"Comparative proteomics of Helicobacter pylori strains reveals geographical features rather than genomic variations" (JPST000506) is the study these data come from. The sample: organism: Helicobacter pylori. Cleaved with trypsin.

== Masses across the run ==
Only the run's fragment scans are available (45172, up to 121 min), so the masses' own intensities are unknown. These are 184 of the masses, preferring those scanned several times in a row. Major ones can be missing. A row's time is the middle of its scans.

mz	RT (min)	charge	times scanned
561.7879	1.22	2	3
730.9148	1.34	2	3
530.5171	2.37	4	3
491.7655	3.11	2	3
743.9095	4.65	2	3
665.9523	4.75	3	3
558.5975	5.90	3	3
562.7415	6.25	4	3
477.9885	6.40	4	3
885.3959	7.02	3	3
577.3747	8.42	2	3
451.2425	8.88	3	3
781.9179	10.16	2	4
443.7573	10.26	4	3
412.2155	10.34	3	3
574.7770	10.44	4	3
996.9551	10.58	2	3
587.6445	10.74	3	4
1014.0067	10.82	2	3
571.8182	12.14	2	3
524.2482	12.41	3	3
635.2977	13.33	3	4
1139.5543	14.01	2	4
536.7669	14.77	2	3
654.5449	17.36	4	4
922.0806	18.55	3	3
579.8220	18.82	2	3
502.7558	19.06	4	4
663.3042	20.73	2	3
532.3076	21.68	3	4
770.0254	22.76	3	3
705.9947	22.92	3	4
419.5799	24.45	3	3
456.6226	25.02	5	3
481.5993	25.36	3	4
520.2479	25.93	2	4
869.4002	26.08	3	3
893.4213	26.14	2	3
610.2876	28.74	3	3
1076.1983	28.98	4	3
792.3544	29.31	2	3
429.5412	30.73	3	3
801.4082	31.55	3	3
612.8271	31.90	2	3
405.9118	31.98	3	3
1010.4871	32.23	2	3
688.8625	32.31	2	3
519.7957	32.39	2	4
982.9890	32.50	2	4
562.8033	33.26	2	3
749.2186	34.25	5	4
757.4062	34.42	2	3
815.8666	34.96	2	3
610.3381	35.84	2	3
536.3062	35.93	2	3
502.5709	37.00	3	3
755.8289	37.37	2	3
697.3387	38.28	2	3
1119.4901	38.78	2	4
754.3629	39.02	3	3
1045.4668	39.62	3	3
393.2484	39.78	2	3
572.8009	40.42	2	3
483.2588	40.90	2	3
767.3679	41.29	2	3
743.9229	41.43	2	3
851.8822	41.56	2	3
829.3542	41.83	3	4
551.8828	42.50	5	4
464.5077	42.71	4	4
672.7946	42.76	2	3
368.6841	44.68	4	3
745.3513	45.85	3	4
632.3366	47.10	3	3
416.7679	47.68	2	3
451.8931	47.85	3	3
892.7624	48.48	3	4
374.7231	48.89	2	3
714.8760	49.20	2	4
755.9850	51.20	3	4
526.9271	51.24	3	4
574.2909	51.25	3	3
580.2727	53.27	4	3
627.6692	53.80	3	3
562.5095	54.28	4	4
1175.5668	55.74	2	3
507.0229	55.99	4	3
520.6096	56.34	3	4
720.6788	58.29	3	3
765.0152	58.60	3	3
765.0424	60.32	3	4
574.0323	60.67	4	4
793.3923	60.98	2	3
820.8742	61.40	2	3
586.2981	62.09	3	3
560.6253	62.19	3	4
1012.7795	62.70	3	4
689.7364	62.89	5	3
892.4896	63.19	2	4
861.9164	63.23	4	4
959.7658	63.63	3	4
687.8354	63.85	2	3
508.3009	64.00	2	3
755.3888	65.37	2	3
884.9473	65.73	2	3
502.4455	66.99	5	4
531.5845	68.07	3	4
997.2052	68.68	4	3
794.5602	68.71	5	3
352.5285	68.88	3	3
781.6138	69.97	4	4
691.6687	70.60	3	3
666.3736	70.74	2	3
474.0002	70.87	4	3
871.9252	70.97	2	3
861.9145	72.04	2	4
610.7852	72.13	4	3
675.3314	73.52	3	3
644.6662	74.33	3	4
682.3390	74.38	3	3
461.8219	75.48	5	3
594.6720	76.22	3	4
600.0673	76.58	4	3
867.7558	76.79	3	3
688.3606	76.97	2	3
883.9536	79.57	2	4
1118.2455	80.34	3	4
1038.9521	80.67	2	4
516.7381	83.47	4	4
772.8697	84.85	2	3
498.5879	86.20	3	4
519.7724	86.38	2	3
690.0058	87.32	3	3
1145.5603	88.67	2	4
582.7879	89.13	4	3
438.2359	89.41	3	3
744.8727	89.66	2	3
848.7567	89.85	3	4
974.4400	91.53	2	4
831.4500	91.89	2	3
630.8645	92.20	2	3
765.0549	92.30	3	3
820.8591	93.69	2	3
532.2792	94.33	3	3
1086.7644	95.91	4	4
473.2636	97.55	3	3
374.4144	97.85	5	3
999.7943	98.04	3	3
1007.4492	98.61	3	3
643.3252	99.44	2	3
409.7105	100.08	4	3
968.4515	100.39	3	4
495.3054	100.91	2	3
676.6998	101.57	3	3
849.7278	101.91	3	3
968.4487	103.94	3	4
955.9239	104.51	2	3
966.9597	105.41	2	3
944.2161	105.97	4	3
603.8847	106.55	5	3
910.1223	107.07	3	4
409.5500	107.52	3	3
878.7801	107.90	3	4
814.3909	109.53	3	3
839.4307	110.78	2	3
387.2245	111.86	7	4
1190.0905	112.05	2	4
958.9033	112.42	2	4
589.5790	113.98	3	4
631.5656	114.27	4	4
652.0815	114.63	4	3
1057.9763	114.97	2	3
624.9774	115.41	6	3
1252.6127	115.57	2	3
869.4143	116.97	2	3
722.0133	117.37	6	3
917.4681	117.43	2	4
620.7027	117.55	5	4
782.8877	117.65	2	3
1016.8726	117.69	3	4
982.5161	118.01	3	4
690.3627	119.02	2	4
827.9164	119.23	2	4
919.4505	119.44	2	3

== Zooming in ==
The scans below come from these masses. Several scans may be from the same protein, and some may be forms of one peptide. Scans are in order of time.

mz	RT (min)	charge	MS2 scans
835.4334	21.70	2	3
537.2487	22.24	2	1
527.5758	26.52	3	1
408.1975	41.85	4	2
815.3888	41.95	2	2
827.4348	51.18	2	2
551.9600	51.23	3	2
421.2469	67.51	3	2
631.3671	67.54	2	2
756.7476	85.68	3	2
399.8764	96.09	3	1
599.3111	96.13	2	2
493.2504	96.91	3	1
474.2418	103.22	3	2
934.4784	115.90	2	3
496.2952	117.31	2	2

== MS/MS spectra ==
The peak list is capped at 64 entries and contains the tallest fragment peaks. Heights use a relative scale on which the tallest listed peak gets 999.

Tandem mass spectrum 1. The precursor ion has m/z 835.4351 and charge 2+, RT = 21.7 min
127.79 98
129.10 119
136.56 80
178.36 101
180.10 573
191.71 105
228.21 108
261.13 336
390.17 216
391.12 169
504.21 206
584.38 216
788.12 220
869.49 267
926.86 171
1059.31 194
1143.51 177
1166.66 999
Marked peaks: 1166.66 -> y11, 261.13 -> b2, 869.49 -> y8, 584.38 -> y5, 390.17 -> b3, 504.21 -> b4, 129.10 -> y1-H2O
Peptide call: LM(ox)ENPSLGNNPLVQK
Probability: 0.90
Other contenders: none
From: Methyl-accepting chemotaxis protein TlpA (BCM300_00108, A0A238GTA1)

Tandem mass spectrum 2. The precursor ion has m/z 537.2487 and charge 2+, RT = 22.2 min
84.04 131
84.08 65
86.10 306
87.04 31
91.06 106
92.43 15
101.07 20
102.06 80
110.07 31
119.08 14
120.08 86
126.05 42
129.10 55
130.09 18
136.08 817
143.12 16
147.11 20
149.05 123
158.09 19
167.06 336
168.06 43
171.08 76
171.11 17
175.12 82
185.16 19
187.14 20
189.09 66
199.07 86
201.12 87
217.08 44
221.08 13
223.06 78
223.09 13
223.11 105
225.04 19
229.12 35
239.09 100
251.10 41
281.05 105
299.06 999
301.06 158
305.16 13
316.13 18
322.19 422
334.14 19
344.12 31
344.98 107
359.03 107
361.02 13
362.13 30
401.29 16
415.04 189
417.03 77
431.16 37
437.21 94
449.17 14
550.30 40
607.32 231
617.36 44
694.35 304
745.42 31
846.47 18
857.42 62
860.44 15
Marked peaks: 136.08 -> immonium Y, 322.19 -> y2, 86.10 -> immonium L/I, 694.35 -> y6, 607.32 -> y5, 84.04 -> immonium E-H2O, 223.11 -> internal SY-CO, 437.21 -> y3, 201.12 -> internal LD-CO, 199.07 -> b2-H2O, 120.08 -> immonium F, 175.12 -> y1, 102.06 -> a1, 189.09 -> a2, 857.42 -> y7, 217.08 -> b2, 251.10 -> internal SY, 550.30 -> y4, 229.12 -> internal LD, 362.13 -> b3-H2O, 158.09 -> y1-NH3, 171.11 -> internal GL, 143.12 -> internal GL-CO, 449.17 -> b4-H2O, 305.16 -> y2-NH3
Peptide call: ESYSGLDFR
Probability: 0.99
Other contenders: none
From: Methyl-accepting chemotaxis protein TlpA (BCM300_00108, A0A238GTA1)

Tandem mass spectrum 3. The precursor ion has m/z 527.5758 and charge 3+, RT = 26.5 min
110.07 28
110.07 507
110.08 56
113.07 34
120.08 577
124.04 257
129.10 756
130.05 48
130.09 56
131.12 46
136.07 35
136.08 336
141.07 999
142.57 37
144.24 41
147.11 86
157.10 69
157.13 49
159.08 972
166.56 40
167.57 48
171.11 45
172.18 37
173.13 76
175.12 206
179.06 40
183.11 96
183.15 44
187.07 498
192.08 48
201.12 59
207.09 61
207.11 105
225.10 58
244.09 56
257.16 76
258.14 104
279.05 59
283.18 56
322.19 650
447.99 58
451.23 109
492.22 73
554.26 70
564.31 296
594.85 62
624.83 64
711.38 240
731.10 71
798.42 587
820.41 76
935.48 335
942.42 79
Marked peaks: none made
Peptide call: not identified

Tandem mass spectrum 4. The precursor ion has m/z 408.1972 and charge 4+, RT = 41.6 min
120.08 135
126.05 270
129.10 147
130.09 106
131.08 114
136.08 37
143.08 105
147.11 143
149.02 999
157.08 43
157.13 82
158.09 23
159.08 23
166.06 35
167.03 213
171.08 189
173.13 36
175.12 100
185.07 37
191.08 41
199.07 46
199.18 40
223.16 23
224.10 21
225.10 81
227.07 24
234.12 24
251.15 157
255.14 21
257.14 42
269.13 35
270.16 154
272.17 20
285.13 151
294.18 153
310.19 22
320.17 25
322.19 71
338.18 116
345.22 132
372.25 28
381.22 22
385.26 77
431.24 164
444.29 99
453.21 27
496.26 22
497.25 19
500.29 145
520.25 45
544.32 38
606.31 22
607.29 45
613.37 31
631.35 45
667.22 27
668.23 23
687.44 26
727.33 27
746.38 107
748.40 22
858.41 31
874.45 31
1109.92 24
Marked peaks: 431.24 -> y3, 294.18 -> y2, 129.10 -> y1-H2O, 147.11 -> y1, 120.08 -> immonium F, 746.38 -> y6, 130.09 -> y1-NH3, 199.07 -> b2-H2O, 520.25 -> b5-H2O, 631.35 -> y5, 607.29 -> b6-H2O, 544.32 -> y4
Peptide call: ESALHSMQDSLHFK
Probability: 0.99
Other contenders: none
From: Methyl-accepting chemotaxis protein TlpA (BCM300_00108, A0A238GTA1)

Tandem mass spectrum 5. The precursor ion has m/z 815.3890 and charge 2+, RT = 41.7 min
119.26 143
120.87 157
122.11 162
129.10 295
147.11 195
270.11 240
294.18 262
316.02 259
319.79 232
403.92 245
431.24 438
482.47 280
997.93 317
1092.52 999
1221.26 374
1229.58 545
Same neutral mass as scan 4, at another charge and at about the same time. The peaks in common include scan 4's y1, y2 and y3.
Marked peaks: 1092.52 -> y9, 1229.58 -> y10, 431.24 -> y3, 129.10 -> y1-H2O, 294.18 -> y2, 270.11 -> b3-H2O, 147.11 -> y1
Peptide call: ESALHSMQDSLHFK
Probability: 0.90
Other contenders: none
From: Methyl-accepting chemotaxis protein TlpA (BCM300_00108, A0A238GTA1)

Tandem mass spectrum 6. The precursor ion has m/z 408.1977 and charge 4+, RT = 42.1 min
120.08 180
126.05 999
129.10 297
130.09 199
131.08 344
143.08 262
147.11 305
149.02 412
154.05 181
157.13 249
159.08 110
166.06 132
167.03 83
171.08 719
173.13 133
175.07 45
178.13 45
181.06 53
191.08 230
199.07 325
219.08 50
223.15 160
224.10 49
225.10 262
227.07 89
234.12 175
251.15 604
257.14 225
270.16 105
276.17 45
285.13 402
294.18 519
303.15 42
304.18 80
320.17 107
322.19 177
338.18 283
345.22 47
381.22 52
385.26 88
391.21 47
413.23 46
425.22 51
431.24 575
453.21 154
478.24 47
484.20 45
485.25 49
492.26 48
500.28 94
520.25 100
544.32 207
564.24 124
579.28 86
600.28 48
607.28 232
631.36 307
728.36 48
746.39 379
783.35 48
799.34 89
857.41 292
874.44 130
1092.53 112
Same neutral mass as scan 5, in a different charge state and at about the same time. The peaks in common include that scan's y1, y2 and y3.
Marked peaks: 431.24 -> y3, 294.18 -> y2, 746.39 -> y6, 199.07 -> b2-H2O, 631.36 -> y5, 147.11 -> y1, 129.10 -> y1-H2O, 857.41 -> y7-NH3, 338.18 -> internal LHS, 607.28 -> b6-H2O, 544.32 -> y4, 130.09 -> y1-NH3, 120.08 -> immonium F, 322.19 -> internal ALH, 453.21 -> internal DSLH, 874.44 -> y7, 320.17 -> internal LHS-H2O, 520.25 -> b5-H2O, 600.28 -> b11++, 413.23 -> y3-H2O, 484.20 -> internal HSMQ, 276.17 -> y2-H2O
Peptide call: ESALHSMQDSLHFK
Probability: 0.99
Other contenders: none
From: Methyl-accepting chemotaxis protein TlpA (BCM300_00108, A0A238GTA1)

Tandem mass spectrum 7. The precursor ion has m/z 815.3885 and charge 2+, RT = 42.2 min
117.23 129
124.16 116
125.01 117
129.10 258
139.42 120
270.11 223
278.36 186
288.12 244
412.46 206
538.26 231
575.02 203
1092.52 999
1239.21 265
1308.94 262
Marked peaks: 1092.52 -> y9, 129.10 -> y1-H2O, 288.12 -> b3, 538.26 -> b5, 270.11 -> b3-H2O
Peptide call: ESALHSMQDSLHFK
Probability: 0.60
Other contenders: none
From: Methyl-accepting chemotaxis protein TlpA (BCM300_00108, A0A238GTA1), if the peptide is right

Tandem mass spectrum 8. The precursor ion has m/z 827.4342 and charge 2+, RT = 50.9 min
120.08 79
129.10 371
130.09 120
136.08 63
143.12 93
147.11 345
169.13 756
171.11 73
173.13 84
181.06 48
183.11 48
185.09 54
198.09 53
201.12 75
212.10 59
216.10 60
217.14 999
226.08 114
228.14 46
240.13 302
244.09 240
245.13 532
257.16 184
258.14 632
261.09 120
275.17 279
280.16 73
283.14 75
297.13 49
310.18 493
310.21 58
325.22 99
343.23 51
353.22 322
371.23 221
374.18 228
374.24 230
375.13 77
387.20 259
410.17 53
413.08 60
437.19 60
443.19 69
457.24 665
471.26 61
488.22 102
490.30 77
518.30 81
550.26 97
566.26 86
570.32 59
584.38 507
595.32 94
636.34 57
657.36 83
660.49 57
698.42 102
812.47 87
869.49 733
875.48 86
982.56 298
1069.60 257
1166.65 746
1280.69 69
Relative to scan 1, this peptide measures about 16.00 Da lighter. Recurring here: scan 1's y5, y8 and y11. Shifted by that mass: that scan's b2 to 245.13, b3 to 374.18, b4 to 488.22.
Marked peaks: 217.14 -> a2, 1166.65 -> y11, 869.49 -> y8, 258.14 -> y2-NH3, 245.13 -> b2, 584.38 -> y5, 129.10 -> y1-H2O, 147.11 -> y1, 982.56 -> y9, 275.17 -> y2, 1069.60 -> y10, 244.09 -> internal EN, 374.24 -> y3, 374.18 -> b3, 257.16 -> y2-H2O, 261.09 -> internal ME, 130.09 -> y1-NH3, 226.08 -> internal EN-H2O, 488.22 -> b4, 698.42 -> y6, 143.12 -> internal LG-CO, 812.47 -> y7, 173.13 -> internal SL-CO, 375.13 -> internal MEN, 201.12 -> internal SL, 171.11 -> internal LG, 1280.69 -> y12, 216.10 -> internal EN-CO, 212.10 -> internal NP, 185.09 -> internal PS, 183.11 -> internal SL-H2O, 228.14 -> internal VQ
Peptide call: LMENPSLGNNPLVQK
Probability: 0.99
Other contenders: none
From: Methyl-accepting chemotaxis protein TlpA (BCM300_00108, A0A238GTA1)

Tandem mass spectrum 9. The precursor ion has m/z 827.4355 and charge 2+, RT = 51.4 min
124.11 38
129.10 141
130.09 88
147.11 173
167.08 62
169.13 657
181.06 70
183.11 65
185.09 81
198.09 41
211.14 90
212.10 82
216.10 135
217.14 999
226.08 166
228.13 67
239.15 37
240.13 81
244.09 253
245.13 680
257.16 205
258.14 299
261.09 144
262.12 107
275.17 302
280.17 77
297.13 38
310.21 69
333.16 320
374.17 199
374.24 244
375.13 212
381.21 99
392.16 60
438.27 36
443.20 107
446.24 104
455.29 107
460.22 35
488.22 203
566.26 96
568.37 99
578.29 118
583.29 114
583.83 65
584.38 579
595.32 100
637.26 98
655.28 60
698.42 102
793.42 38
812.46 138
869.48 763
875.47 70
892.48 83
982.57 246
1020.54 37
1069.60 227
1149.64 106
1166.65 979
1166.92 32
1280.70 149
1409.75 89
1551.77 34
Same precursor as scan 8. Recurring here: that scan's y5, y6, y7, y8, y9, y10, y11 and y12.
Marked peaks: 217.14 -> a2, 1166.65 -> y11, 869.48 -> y8, 245.13 -> b2, 584.38 -> y5, 275.17 -> y2, 258.14 -> y2-NH3, 244.09 -> internal EN, 982.57 -> y9, 374.24 -> y3, 1069.60 -> y10, 375.13 -> internal MEN, 257.16 -> y2-H2O, 488.22 -> b4, 374.17 -> b3, 147.11 -> y1, 226.08 -> internal EN-H2O, 1280.70 -> y12, 261.09 -> internal ME, 129.10 -> y1-H2O, 812.46 -> y7, 216.10 -> internal EN-CO, 583.29 -> internal PSLGNN, 1149.64 -> y11-NH3, 698.42 -> y6, 211.14 -> internal PL, 1409.75 -> y13, 130.09 -> y1-NH3, 212.10 -> internal NP, 185.09 -> internal PS, 310.21 -> internal PLV, 228.13 -> internal VQ, 583.83 -> y11++, 167.08 -> internal PS-H2O, 655.28 -> b6-NH3, 438.27 -> internal PLVQ, 460.22 -> a4
Peptide call: LMENPSLGNNPLVQK
Probability: 0.99
Other contenders: none
From: Methyl-accepting chemotaxis protein TlpA (BCM300_00108, A0A238GTA1)

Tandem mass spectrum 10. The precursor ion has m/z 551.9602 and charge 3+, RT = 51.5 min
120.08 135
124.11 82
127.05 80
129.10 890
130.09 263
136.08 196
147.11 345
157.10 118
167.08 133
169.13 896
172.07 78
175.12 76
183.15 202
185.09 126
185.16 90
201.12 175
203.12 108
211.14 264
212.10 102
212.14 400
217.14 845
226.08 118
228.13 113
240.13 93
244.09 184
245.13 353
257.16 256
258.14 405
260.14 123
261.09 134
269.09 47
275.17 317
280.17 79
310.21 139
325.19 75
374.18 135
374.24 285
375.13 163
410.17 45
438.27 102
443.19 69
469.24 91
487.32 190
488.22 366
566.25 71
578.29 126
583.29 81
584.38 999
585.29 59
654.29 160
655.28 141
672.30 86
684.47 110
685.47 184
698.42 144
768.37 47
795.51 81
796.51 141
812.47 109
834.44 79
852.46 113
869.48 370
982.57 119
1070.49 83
Same neutral mass as scan 9, in a different charge state and at about the same time. Shared peaks include scan 9's y1, y2, y3, y5, y6, y7, y8 and y9.
Marked peaks: 584.38 -> y5, 129.10 -> y1-H2O, 217.14 -> a2, 258.14 -> y2-NH3, 869.48 -> y8, 488.22 -> b4, 245.13 -> b2, 147.11 -> y1, 275.17 -> y2, 374.24 -> y3, 211.14 -> internal PL, 130.09 -> y1-NH3, 257.16 -> y2-H2O, 183.15 -> internal PL-CO, 487.32 -> y4, 244.09 -> internal EN, 201.12 -> internal SL, 375.13 -> internal MEN, 654.29 -> b6-H2O, 698.42 -> y6, 655.28 -> b6-NH3, 310.21 -> internal PLV, 374.18 -> b3, 261.09 -> internal ME, 167.08 -> internal PS-H2O, 185.09 -> internal PS, 982.57 -> y9, 226.08 -> internal EN-H2O, 157.10 -> internal PS-CO, 228.13 -> internal VQ, 852.46 -> y8-NH3, 812.47 -> y7, 212.10 -> internal NP, 438.27 -> internal PLVQ, 469.24 -> internal PSLGN, 672.30 -> b6, 1070.49 -> b10, 583.29 -> internal PSLGNN, 172.07 -> internal GN, 325.19 -> internal NPL
Peptide call: LMENPSLGNNPLVQK
Probability: 0.99
Other contenders: none
From: Methyl-accepting chemotaxis protein TlpA (BCM300_00108, A0A238GTA1)

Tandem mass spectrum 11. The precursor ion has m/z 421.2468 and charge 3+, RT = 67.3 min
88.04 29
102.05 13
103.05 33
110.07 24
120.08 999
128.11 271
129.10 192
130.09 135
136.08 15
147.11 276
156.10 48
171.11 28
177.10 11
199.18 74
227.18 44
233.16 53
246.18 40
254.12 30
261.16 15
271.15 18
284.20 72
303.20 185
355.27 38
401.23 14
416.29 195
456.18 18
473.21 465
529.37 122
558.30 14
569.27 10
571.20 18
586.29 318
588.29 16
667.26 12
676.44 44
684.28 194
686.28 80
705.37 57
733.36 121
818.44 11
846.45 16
Marked peaks: 120.08 -> immonium F, 473.21 -> b4, 586.29 -> b5, 147.11 -> y1, 416.29 -> y4, 129.10 -> y1-H2O, 303.20 -> y3, 130.09 -> y1-NH3, 529.37 -> y5, 733.36 -> b6, 199.18 -> internal LI-CO, 284.20 -> internal LIG, 705.37 -> a6, 233.16 -> internal LF-CO, 227.18 -> internal LI, 676.44 -> y6, 246.18 -> y2, 254.12 -> b2-NH3, 88.04 -> immonium D, 171.11 -> internal IG, 271.15 -> b2, 456.18 -> b4-NH3, 846.45 -> b7, 261.16 -> internal LF, 558.30 -> a5
Peptide call: NRSDLFLIGVK
Probability: 0.99
Other contenders: none
From: Methyl-accepting chemotaxis protein TlpA (BCM300_00108, A0A238GTA1)

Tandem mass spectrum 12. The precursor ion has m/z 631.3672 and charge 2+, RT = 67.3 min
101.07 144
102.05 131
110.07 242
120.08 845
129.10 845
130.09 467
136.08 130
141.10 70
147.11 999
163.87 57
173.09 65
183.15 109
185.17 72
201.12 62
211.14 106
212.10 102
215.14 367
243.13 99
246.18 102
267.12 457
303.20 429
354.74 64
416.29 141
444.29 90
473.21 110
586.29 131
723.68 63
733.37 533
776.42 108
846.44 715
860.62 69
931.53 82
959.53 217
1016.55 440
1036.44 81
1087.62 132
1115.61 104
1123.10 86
Same neutral mass as scan 11, at another charge and at about the same time. Recurring here: that scan's b4, b5, b6, b7, y1, y2, y3 and y4.
Marked peaks: 147.11 -> y1, 120.08 -> immonium F, 129.10 -> y1-H2O, 846.44 -> b7, 733.37 -> b6, 130.09 -> y1-NH3, 1016.55 -> b9, 303.20 -> y3, 959.53 -> b8, 416.29 -> y4, 1087.62 -> a10, 586.29 -> b5, 473.21 -> b4, 1115.61 -> b10, 246.18 -> y2, 931.53 -> a8
Peptide call: NRSDLFLIGVK
Probability: 0.99
Other contenders: none
From: Methyl-accepting chemotaxis protein TlpA (BCM300_00108, A0A238GTA1)

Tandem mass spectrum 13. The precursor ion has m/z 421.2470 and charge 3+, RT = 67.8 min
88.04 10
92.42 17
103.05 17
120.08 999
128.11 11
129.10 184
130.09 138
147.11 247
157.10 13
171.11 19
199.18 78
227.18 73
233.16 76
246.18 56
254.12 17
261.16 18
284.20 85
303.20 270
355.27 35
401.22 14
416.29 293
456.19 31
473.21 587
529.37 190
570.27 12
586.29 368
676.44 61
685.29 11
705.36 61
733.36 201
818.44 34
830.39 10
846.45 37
Same precursor as scan 11. The peaks in common include scan 11's b6, b7, y1, y2, y3, y4, y5 and y6.
Marked peaks: 120.08 -> immonium F, 473.21 -> b4, 586.29 -> b5, 416.29 -> y4, 303.20 -> y3, 147.11 -> y1, 733.36 -> b6, 529.37 -> y5, 129.10 -> y1-H2O, 130.09 -> y1-NH3, 284.20 -> internal LIG, 199.18 -> internal LI-CO, 233.16 -> internal LF-CO, 227.18 -> internal LI, 676.44 -> y6, 705.36 -> a6, 246.18 -> y2, 846.45 -> b7, 456.19 -> b4-NH3, 171.11 -> internal IG, 261.16 -> internal LF, 254.12 -> b2-NH3, 157.10 -> internal GV, 88.04 -> immonium D
Peptide call: NRSDLFLIGVK
Probability: 0.99
Other contenders: none
From: Methyl-accepting chemotaxis protein TlpA (BCM300_00108, A0A238GTA1)

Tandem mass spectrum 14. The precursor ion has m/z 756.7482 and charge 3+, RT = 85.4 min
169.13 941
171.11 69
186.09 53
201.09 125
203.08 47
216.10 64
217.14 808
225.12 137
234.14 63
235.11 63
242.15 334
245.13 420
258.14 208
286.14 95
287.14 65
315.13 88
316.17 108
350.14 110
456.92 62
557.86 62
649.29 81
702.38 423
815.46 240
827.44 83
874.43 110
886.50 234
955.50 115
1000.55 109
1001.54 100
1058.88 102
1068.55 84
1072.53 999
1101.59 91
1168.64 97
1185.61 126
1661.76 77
Marked peaks: 702.38 -> y6, 242.15 -> b2, 815.46 -> y7, 886.50 -> y8, 258.14 -> y2-NH3, 225.12 -> b2-NH3, 955.50 -> b9, 1000.55 -> y9, 1101.59 -> y10, 315.13 -> internal GQE, 287.14 -> internal TNA, 216.10 -> internal ASG
Peptide call: IQNASGRVELVTNALGQEIQK
Probability: 0.90
Other contenders: none
From: Methyl-accepting chemotaxis protein TlpA (BCM300_00108, A0A238GTA1)

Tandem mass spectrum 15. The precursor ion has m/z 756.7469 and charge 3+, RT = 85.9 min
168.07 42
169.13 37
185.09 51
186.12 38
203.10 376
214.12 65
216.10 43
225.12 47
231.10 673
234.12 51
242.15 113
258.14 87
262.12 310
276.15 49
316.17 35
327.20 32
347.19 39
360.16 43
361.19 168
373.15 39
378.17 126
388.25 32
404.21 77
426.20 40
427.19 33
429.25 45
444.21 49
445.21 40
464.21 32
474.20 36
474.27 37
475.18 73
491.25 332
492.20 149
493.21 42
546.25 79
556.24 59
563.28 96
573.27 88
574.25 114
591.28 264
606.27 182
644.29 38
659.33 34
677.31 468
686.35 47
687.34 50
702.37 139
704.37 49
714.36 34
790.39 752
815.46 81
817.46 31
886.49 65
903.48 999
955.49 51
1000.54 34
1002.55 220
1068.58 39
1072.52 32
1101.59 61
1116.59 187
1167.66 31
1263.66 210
Same precursor as scan 14. The peaks in common include scan 14's b2, b9, y6, y7, y8, y9 and y10.
Marked peaks: 702.37 -> y6, 242.15 -> b2, 258.14 -> y2-NH3, 815.46 -> y7, 886.49 -> y8, 1101.59 -> y10, 955.49 -> b9, 225.12 -> b2-NH3, 1068.58 -> b10, 1000.54 -> y9, 388.25 -> y3, 1167.66 -> b11
Peptide call: IQNASGRVELVTNALGQEIQK
Probability: 0.90
Other contenders: none
From: Methyl-accepting chemotaxis protein TlpA (BCM300_00108, A0A238GTA1)

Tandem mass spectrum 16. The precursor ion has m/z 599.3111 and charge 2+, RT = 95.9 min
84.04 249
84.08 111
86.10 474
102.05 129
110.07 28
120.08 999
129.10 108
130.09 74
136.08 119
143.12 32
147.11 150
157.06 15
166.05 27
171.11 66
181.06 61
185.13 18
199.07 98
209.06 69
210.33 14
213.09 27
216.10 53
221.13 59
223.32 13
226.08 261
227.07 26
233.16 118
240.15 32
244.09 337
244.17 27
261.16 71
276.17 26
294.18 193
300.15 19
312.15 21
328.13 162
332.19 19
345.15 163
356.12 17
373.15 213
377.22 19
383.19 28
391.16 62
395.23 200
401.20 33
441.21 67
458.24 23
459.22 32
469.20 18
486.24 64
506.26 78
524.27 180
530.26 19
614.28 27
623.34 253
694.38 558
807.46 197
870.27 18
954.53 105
Marked peaks: 120.08 -> immonium F, 694.38 -> y6, 86.10 -> immonium L/I, 244.09 -> b2, 226.08 -> b2-H2O, 623.34 -> y5, 84.04 -> immonium E-H2O, 373.15 -> b3-H2O, 395.23 -> y3, 807.46 -> y7, 294.18 -> y2, 524.27 -> y4, 147.11 -> y1, 102.05 -> a1, 233.16 -> internal FL-CO, 84.08 -> immonium K-NH3, 129.10 -> y1-H2O, 954.53 -> y8, 506.26 -> y4-H2O, 130.09 -> y1-NH3, 261.16 -> internal FL, 171.11 -> internal AV, 486.24 -> b4-H2O, 391.16 -> b3, 216.10 -> a2, 401.20 -> internal AVET, 143.12 -> internal AV-CO, 227.07 -> b2-NH3, 276.17 -> y2-H2O, 377.22 -> y3-H2O, 300.15 -> internal AVE, 332.19 -> internal FLA, 185.13 -> internal LA
Peptide call: ENFLAVETFK
Probability: 0.99
Other contenders: none
From: Methyl-accepting chemotaxis protein TlpA (BCM300_00108, A0A238GTA1)

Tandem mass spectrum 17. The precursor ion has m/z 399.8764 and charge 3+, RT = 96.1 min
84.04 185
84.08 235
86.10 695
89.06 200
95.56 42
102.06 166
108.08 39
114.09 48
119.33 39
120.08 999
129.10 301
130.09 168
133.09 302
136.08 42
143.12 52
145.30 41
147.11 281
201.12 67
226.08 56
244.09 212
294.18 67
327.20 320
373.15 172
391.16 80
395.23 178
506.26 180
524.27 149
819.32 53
The same neutral mass as scan 16, in a different charge state and at about the same time. Recurring here: scan 16's b2, b3, y1, y2, y3 and y4.
Marked peaks: 120.08 -> immonium F, 86.10 -> immonium L/I, 129.10 -> y1-H2O, 147.11 -> y1, 84.08 -> immonium K-NH3, 244.09 -> b2, 84.04 -> immonium E-H2O, 506.26 -> y4-H2O, 395.23 -> y3, 373.15 -> b3-H2O, 130.09 -> y1-NH3, 102.06 -> a1, 524.27 -> y4, 391.16 -> b3, 294.18 -> y2, 226.08 -> b2-H2O
Peptide call: ENFLAVETFK
Probability: 0.99
Other contenders: none
From: Methyl-accepting chemotaxis protein TlpA (BCM300_00108, A0A238GTA1)

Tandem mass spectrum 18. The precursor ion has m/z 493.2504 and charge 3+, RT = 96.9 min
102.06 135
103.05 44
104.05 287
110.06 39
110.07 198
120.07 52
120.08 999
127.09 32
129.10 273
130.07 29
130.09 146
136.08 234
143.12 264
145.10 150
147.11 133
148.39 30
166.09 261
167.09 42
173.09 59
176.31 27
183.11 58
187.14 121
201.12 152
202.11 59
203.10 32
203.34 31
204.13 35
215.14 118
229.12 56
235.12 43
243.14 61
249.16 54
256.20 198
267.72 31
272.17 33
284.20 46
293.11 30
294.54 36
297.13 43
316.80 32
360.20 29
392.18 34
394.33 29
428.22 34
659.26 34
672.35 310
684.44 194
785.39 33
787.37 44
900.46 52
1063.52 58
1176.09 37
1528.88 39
Marked peaks: 120.08 -> immonium F, 672.35 -> y5, 129.10 -> y1-H2O, 136.08 -> immonium Y, 110.07 -> immonium H, 201.12 -> internal LD-CO, 145.10 -> a2, 130.09 -> y1-NH3, 102.06 -> immonium E, 147.11 -> y1, 187.14 -> internal TL-CO, 215.14 -> internal TL, 243.14 -> internal LE, 173.09 -> b2, 1063.52 -> y8, 229.12 -> internal LD, 900.46 -> y7, 787.37 -> y6, 392.18 -> internal YLD, 428.22 -> y3, 293.11 -> internal EY
Peptide call: ATLEYLDPFSH(cam)K
Probability: 0.75
Other contenders: none
From: Methyl-accepting chemotaxis protein TlpA (BCM300_00108, A0A238GTA1), if the peptide is right

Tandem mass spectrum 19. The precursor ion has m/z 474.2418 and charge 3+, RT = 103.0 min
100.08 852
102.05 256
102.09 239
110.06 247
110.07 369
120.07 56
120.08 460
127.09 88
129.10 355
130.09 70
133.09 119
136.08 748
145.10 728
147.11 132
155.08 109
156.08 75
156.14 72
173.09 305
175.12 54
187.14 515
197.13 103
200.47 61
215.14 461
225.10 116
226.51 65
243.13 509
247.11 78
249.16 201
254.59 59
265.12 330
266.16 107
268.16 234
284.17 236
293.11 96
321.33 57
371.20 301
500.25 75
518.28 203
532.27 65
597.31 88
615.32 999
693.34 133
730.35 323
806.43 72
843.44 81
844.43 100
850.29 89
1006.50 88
Marked peaks: 615.32 -> y5, 136.08 -> immonium Y, 145.10 -> a2, 187.14 -> internal TL-CO, 243.13 -> internal LE, 215.14 -> internal TL, 120.08 -> immonium F, 110.07 -> immonium H, 129.10 -> y1-H2O, 265.12 -> internal EY-CO, 730.35 -> y6, 173.09 -> b2, 371.20 -> y3, 102.05 -> immonium E, 284.17 -> y2, 268.16 -> b3-H2O, 518.28 -> y4, 147.11 -> y1, 225.10 -> internal SH, 155.08 -> b2-H2O, 266.16 -> y2-H2O, 197.13 -> internal TL-H2O, 293.11 -> internal EY, 1006.50 -> y8, 597.31 -> y5-H2O, 843.44 -> y7, 500.25 -> y4-H2O, 130.09 -> y1-NH3
Peptide call: ATLEYLDPFSHK
Probability: 0.99
Other contenders: none
From: Methyl-accepting chemotaxis protein TlpA (BCM300_00108, A0A238GTA1)

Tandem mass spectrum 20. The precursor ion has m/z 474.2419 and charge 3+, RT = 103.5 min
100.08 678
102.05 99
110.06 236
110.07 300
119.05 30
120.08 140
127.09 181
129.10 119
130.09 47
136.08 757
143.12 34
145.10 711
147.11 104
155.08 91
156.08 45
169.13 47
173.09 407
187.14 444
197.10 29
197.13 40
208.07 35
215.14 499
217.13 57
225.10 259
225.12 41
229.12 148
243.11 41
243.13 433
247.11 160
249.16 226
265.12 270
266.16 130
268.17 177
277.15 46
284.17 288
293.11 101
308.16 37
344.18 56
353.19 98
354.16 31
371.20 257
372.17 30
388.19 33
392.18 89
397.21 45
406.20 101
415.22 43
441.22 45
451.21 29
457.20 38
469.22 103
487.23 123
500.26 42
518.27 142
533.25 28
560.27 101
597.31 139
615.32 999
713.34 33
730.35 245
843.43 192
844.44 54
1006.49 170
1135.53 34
The same precursor as scan 19. Shared peaks include scan 19's y1, y2, y3, y4, y5, y6, y7 and y8.
Marked peaks: 615.32 -> y5, 136.08 -> immonium Y, 145.10 -> a2, 215.14 -> internal TL, 187.14 -> internal TL-CO, 243.13 -> internal LE, 173.09 -> b2, 110.07 -> immonium H, 284.17 -> y2, 265.12 -> internal EY-CO, 225.10 -> internal SH, 371.20 -> y3, 730.35 -> y6, 249.16 -> internal YL-CO, 843.43 -> y7, 268.17 -> b3-H2O, 1006.49 -> y8, 229.12 -> internal LD, 518.27 -> y4, 120.08 -> immonium F, 597.31 -> y5-H2O, 266.16 -> y2-H2O, 129.10 -> y1-H2O, 147.11 -> y1, 469.22 -> internal PFSH, 560.27 -> b5-H2O, 293.11 -> internal EY, 406.20 -> internal LEY, 102.05 -> immonium E, 353.19 -> y3-H2O, 155.08 -> b2-H2O, 392.18 -> internal YLD, 344.18 -> internal TLE, 130.09 -> y1-NH3, 277.15 -> internal YL, 397.21 -> b4-H2O, 415.22 -> b4, 500.26 -> y4-H2O, 225.12 -> internal LE-H2O, 197.13 -> internal TL-H2O, 308.16 -> y5++, 1135.53 -> y9, 372.17 -> internal FSH, 197.10 -> internal SH-CO
Peptide call: ATLEYLDPFSHK
Probability: 0.99
Other contenders: none
From: Methyl-accepting chemotaxis protein TlpA (BCM300_00108, A0A238GTA1)

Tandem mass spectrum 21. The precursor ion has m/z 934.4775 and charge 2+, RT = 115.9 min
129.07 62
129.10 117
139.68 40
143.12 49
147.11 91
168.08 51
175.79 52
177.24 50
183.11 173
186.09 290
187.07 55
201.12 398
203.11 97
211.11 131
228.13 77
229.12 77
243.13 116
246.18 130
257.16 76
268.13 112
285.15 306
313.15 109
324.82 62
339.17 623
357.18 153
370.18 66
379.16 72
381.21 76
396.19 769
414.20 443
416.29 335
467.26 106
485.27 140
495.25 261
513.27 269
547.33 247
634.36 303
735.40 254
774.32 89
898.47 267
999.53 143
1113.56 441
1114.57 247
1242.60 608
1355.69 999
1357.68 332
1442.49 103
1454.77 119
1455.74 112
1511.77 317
Marked peaks: 1355.69 -> y12, 396.19 -> b4-H2O, 339.17 -> b3-H2O, 1242.60 -> y11, 414.20 -> b4, 1113.56 -> y10, 201.12 -> a2, 416.29 -> y4, 1511.77 -> y14, 285.15 -> internal VQG, 634.36 -> y6, 186.09 -> internal QG, 513.27 -> b5, 898.47 -> y8, 495.25 -> b5-H2O, 735.40 -> y7, 547.33 -> y5, 357.18 -> b3, 485.27 -> a5, 211.11 -> b2-H2O, 246.18 -> y2, 1454.77 -> y13, 129.10 -> y1-H2O, 243.13 -> internal LE, 147.11 -> y1, 229.12 -> b2, 228.13 -> internal VQ, 379.16 -> internal NTY
Peptide call: EVQGVLENTYTSMGIVK
Probability: 0.99
Other contenders: none
From: Methyl-accepting chemotaxis protein TlpA (BCM300_00108, A0A238GTA1)

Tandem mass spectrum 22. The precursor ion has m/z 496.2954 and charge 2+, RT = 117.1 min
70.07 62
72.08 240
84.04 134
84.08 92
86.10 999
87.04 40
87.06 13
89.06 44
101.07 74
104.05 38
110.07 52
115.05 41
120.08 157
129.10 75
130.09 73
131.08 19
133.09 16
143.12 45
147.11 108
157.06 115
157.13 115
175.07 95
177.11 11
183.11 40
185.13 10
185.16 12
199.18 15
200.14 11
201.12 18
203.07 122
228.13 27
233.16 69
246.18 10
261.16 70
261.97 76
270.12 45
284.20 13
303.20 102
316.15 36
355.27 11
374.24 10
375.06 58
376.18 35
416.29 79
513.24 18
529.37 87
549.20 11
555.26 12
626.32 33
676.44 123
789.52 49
Against scan 11, the neutral mass is about 270.14 Da lighter. The peaks in common include scan 11's y1, y2, y3, y4, y5 and y6. Moved by the same mass: that scan's b4 to 203.07 (b2 here), b5 to 316.15 (b3 here).
Marked peaks: 86.10 -> immonium L/I, 72.08 -> immonium V, 120.08 -> immonium F, 676.44 -> y6, 203.07 -> b2, 147.11 -> y1, 303.20 -> y3, 175.07 -> a2, 84.08 -> immonium K-NH3, 529.37 -> y5, 416.29 -> y4, 129.10 -> y1-H2O, 130.09 -> y1-NH3, 261.16 -> internal LF, 233.16 -> internal LF-CO, 789.52 -> y7, 316.15 -> b3, 284.20 -> internal LIG, 246.18 -> y2, 374.24 -> internal LFL
Peptide call: SDLFLIGVK
Probability: 0.99
Other contenders: none
From: Methyl-accepting chemotaxis protein TlpA (BCM300_00108, A0A238GTA1)

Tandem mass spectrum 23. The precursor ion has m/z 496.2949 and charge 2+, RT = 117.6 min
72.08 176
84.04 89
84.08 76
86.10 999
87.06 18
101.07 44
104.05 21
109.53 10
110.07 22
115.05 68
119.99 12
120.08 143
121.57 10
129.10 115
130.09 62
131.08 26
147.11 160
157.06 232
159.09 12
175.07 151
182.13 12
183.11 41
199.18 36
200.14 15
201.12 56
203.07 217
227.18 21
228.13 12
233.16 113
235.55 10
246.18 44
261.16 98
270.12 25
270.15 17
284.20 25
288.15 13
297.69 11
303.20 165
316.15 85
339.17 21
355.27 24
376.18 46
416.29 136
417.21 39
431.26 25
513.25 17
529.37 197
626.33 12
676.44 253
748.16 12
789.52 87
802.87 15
The same precursor as scan 22. Shared peaks include scan 22's b3, y1, y2, y3, y4, y5, y6 and y7.
Marked peaks: 86.10 -> immonium L/I, 676.44 -> y6, 203.07 -> b2, 529.37 -> y5, 72.08 -> immonium V, 303.20 -> y3, 147.11 -> y1, 175.07 -> a2, 120.08 -> immonium F, 416.29 -> y4, 129.10 -> y1-H2O, 233.16 -> internal LF-CO, 261.16 -> internal LF, 789.52 -> y7, 316.15 -> b3, 84.08 -> immonium K-NH3, 130.09 -> y1-NH3, 376.18 -> internal DLF, 246.18 -> y2, 199.18 -> internal LI-CO, 431.26 -> internal FLIG, 284.20 -> internal LIG, 227.18 -> internal LI, 288.15 -> a3
Peptide call: SDLFLIGVK
Probability: 0.99
Other contenders: none
From: Methyl-accepting chemotaxis protein TlpA (BCM300_00108, A0A238GTA1)

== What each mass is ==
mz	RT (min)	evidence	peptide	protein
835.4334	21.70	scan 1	LM(ox)ENPSLGNNPLVQK	Methyl-accepting chemotaxis protein TlpA (A0A238GTA1)
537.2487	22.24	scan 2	ESYSGLDFR	Methyl-accepting chemotaxis protein TlpA (A0A238GTA1)
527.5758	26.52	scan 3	no label	-
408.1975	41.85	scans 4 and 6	ESALHSMQDSLHFK	Methyl-accepting chemotaxis protein TlpA (A0A238GTA1)
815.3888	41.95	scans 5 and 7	ESALHSMQDSLHFK	Methyl-accepting chemotaxis protein TlpA (A0A238GTA1)
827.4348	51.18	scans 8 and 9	LMENPSLGNNPLVQK	Methyl-accepting chemotaxis protein TlpA (A0A238GTA1)
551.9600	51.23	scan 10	LMENPSLGNNPLVQK	Methyl-accepting chemotaxis protein TlpA (A0A238GTA1)
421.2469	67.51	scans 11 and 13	NRSDLFLIGVK	Methyl-accepting chemotaxis protein TlpA (A0A238GTA1)
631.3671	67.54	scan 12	NRSDLFLIGVK	Methyl-accepting chemotaxis protein TlpA (A0A238GTA1)
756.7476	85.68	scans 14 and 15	IQNASGRVELVTNALGQEIQK	Methyl-accepting chemotaxis protein TlpA (A0A238GTA1)
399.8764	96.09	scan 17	ENFLAVETFK	Methyl-accepting chemotaxis protein TlpA (A0A238GTA1)
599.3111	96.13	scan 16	ENFLAVETFK	Methyl-accepting chemotaxis protein TlpA (A0A238GTA1)
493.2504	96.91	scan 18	ATLEYLDPFSH(cam)K (uncertain)	Methyl-accepting chemotaxis protein TlpA (A0A238GTA1), if the peptide is right
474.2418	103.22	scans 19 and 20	ATLEYLDPFSHK	Methyl-accepting chemotaxis protein TlpA (A0A238GTA1)
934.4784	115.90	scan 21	EVQGVLENTYTSMGIVK	Methyl-accepting chemotaxis protein TlpA (A0A238GTA1)
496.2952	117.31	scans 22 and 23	SDLFLIGVK	Methyl-accepting chemotaxis protein TlpA (A0A238GTA1)

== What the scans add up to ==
- Scans 1, 2, 4, 5, 6, 8, 9, 10, 11, 12, 13, 14, 15, 16, 17, 19, 20, 21, 22 and 23: 9 peptides of Methyl-accepting chemotaxis protein TlpA (BCM300_00108, A0A238GTA1). These scans cover residues 40-53, 56-72, 124-138, 198-208, 248-269, 448-456 and 459-479 of its 675 residues. Scans 7 and 18 may belong here too.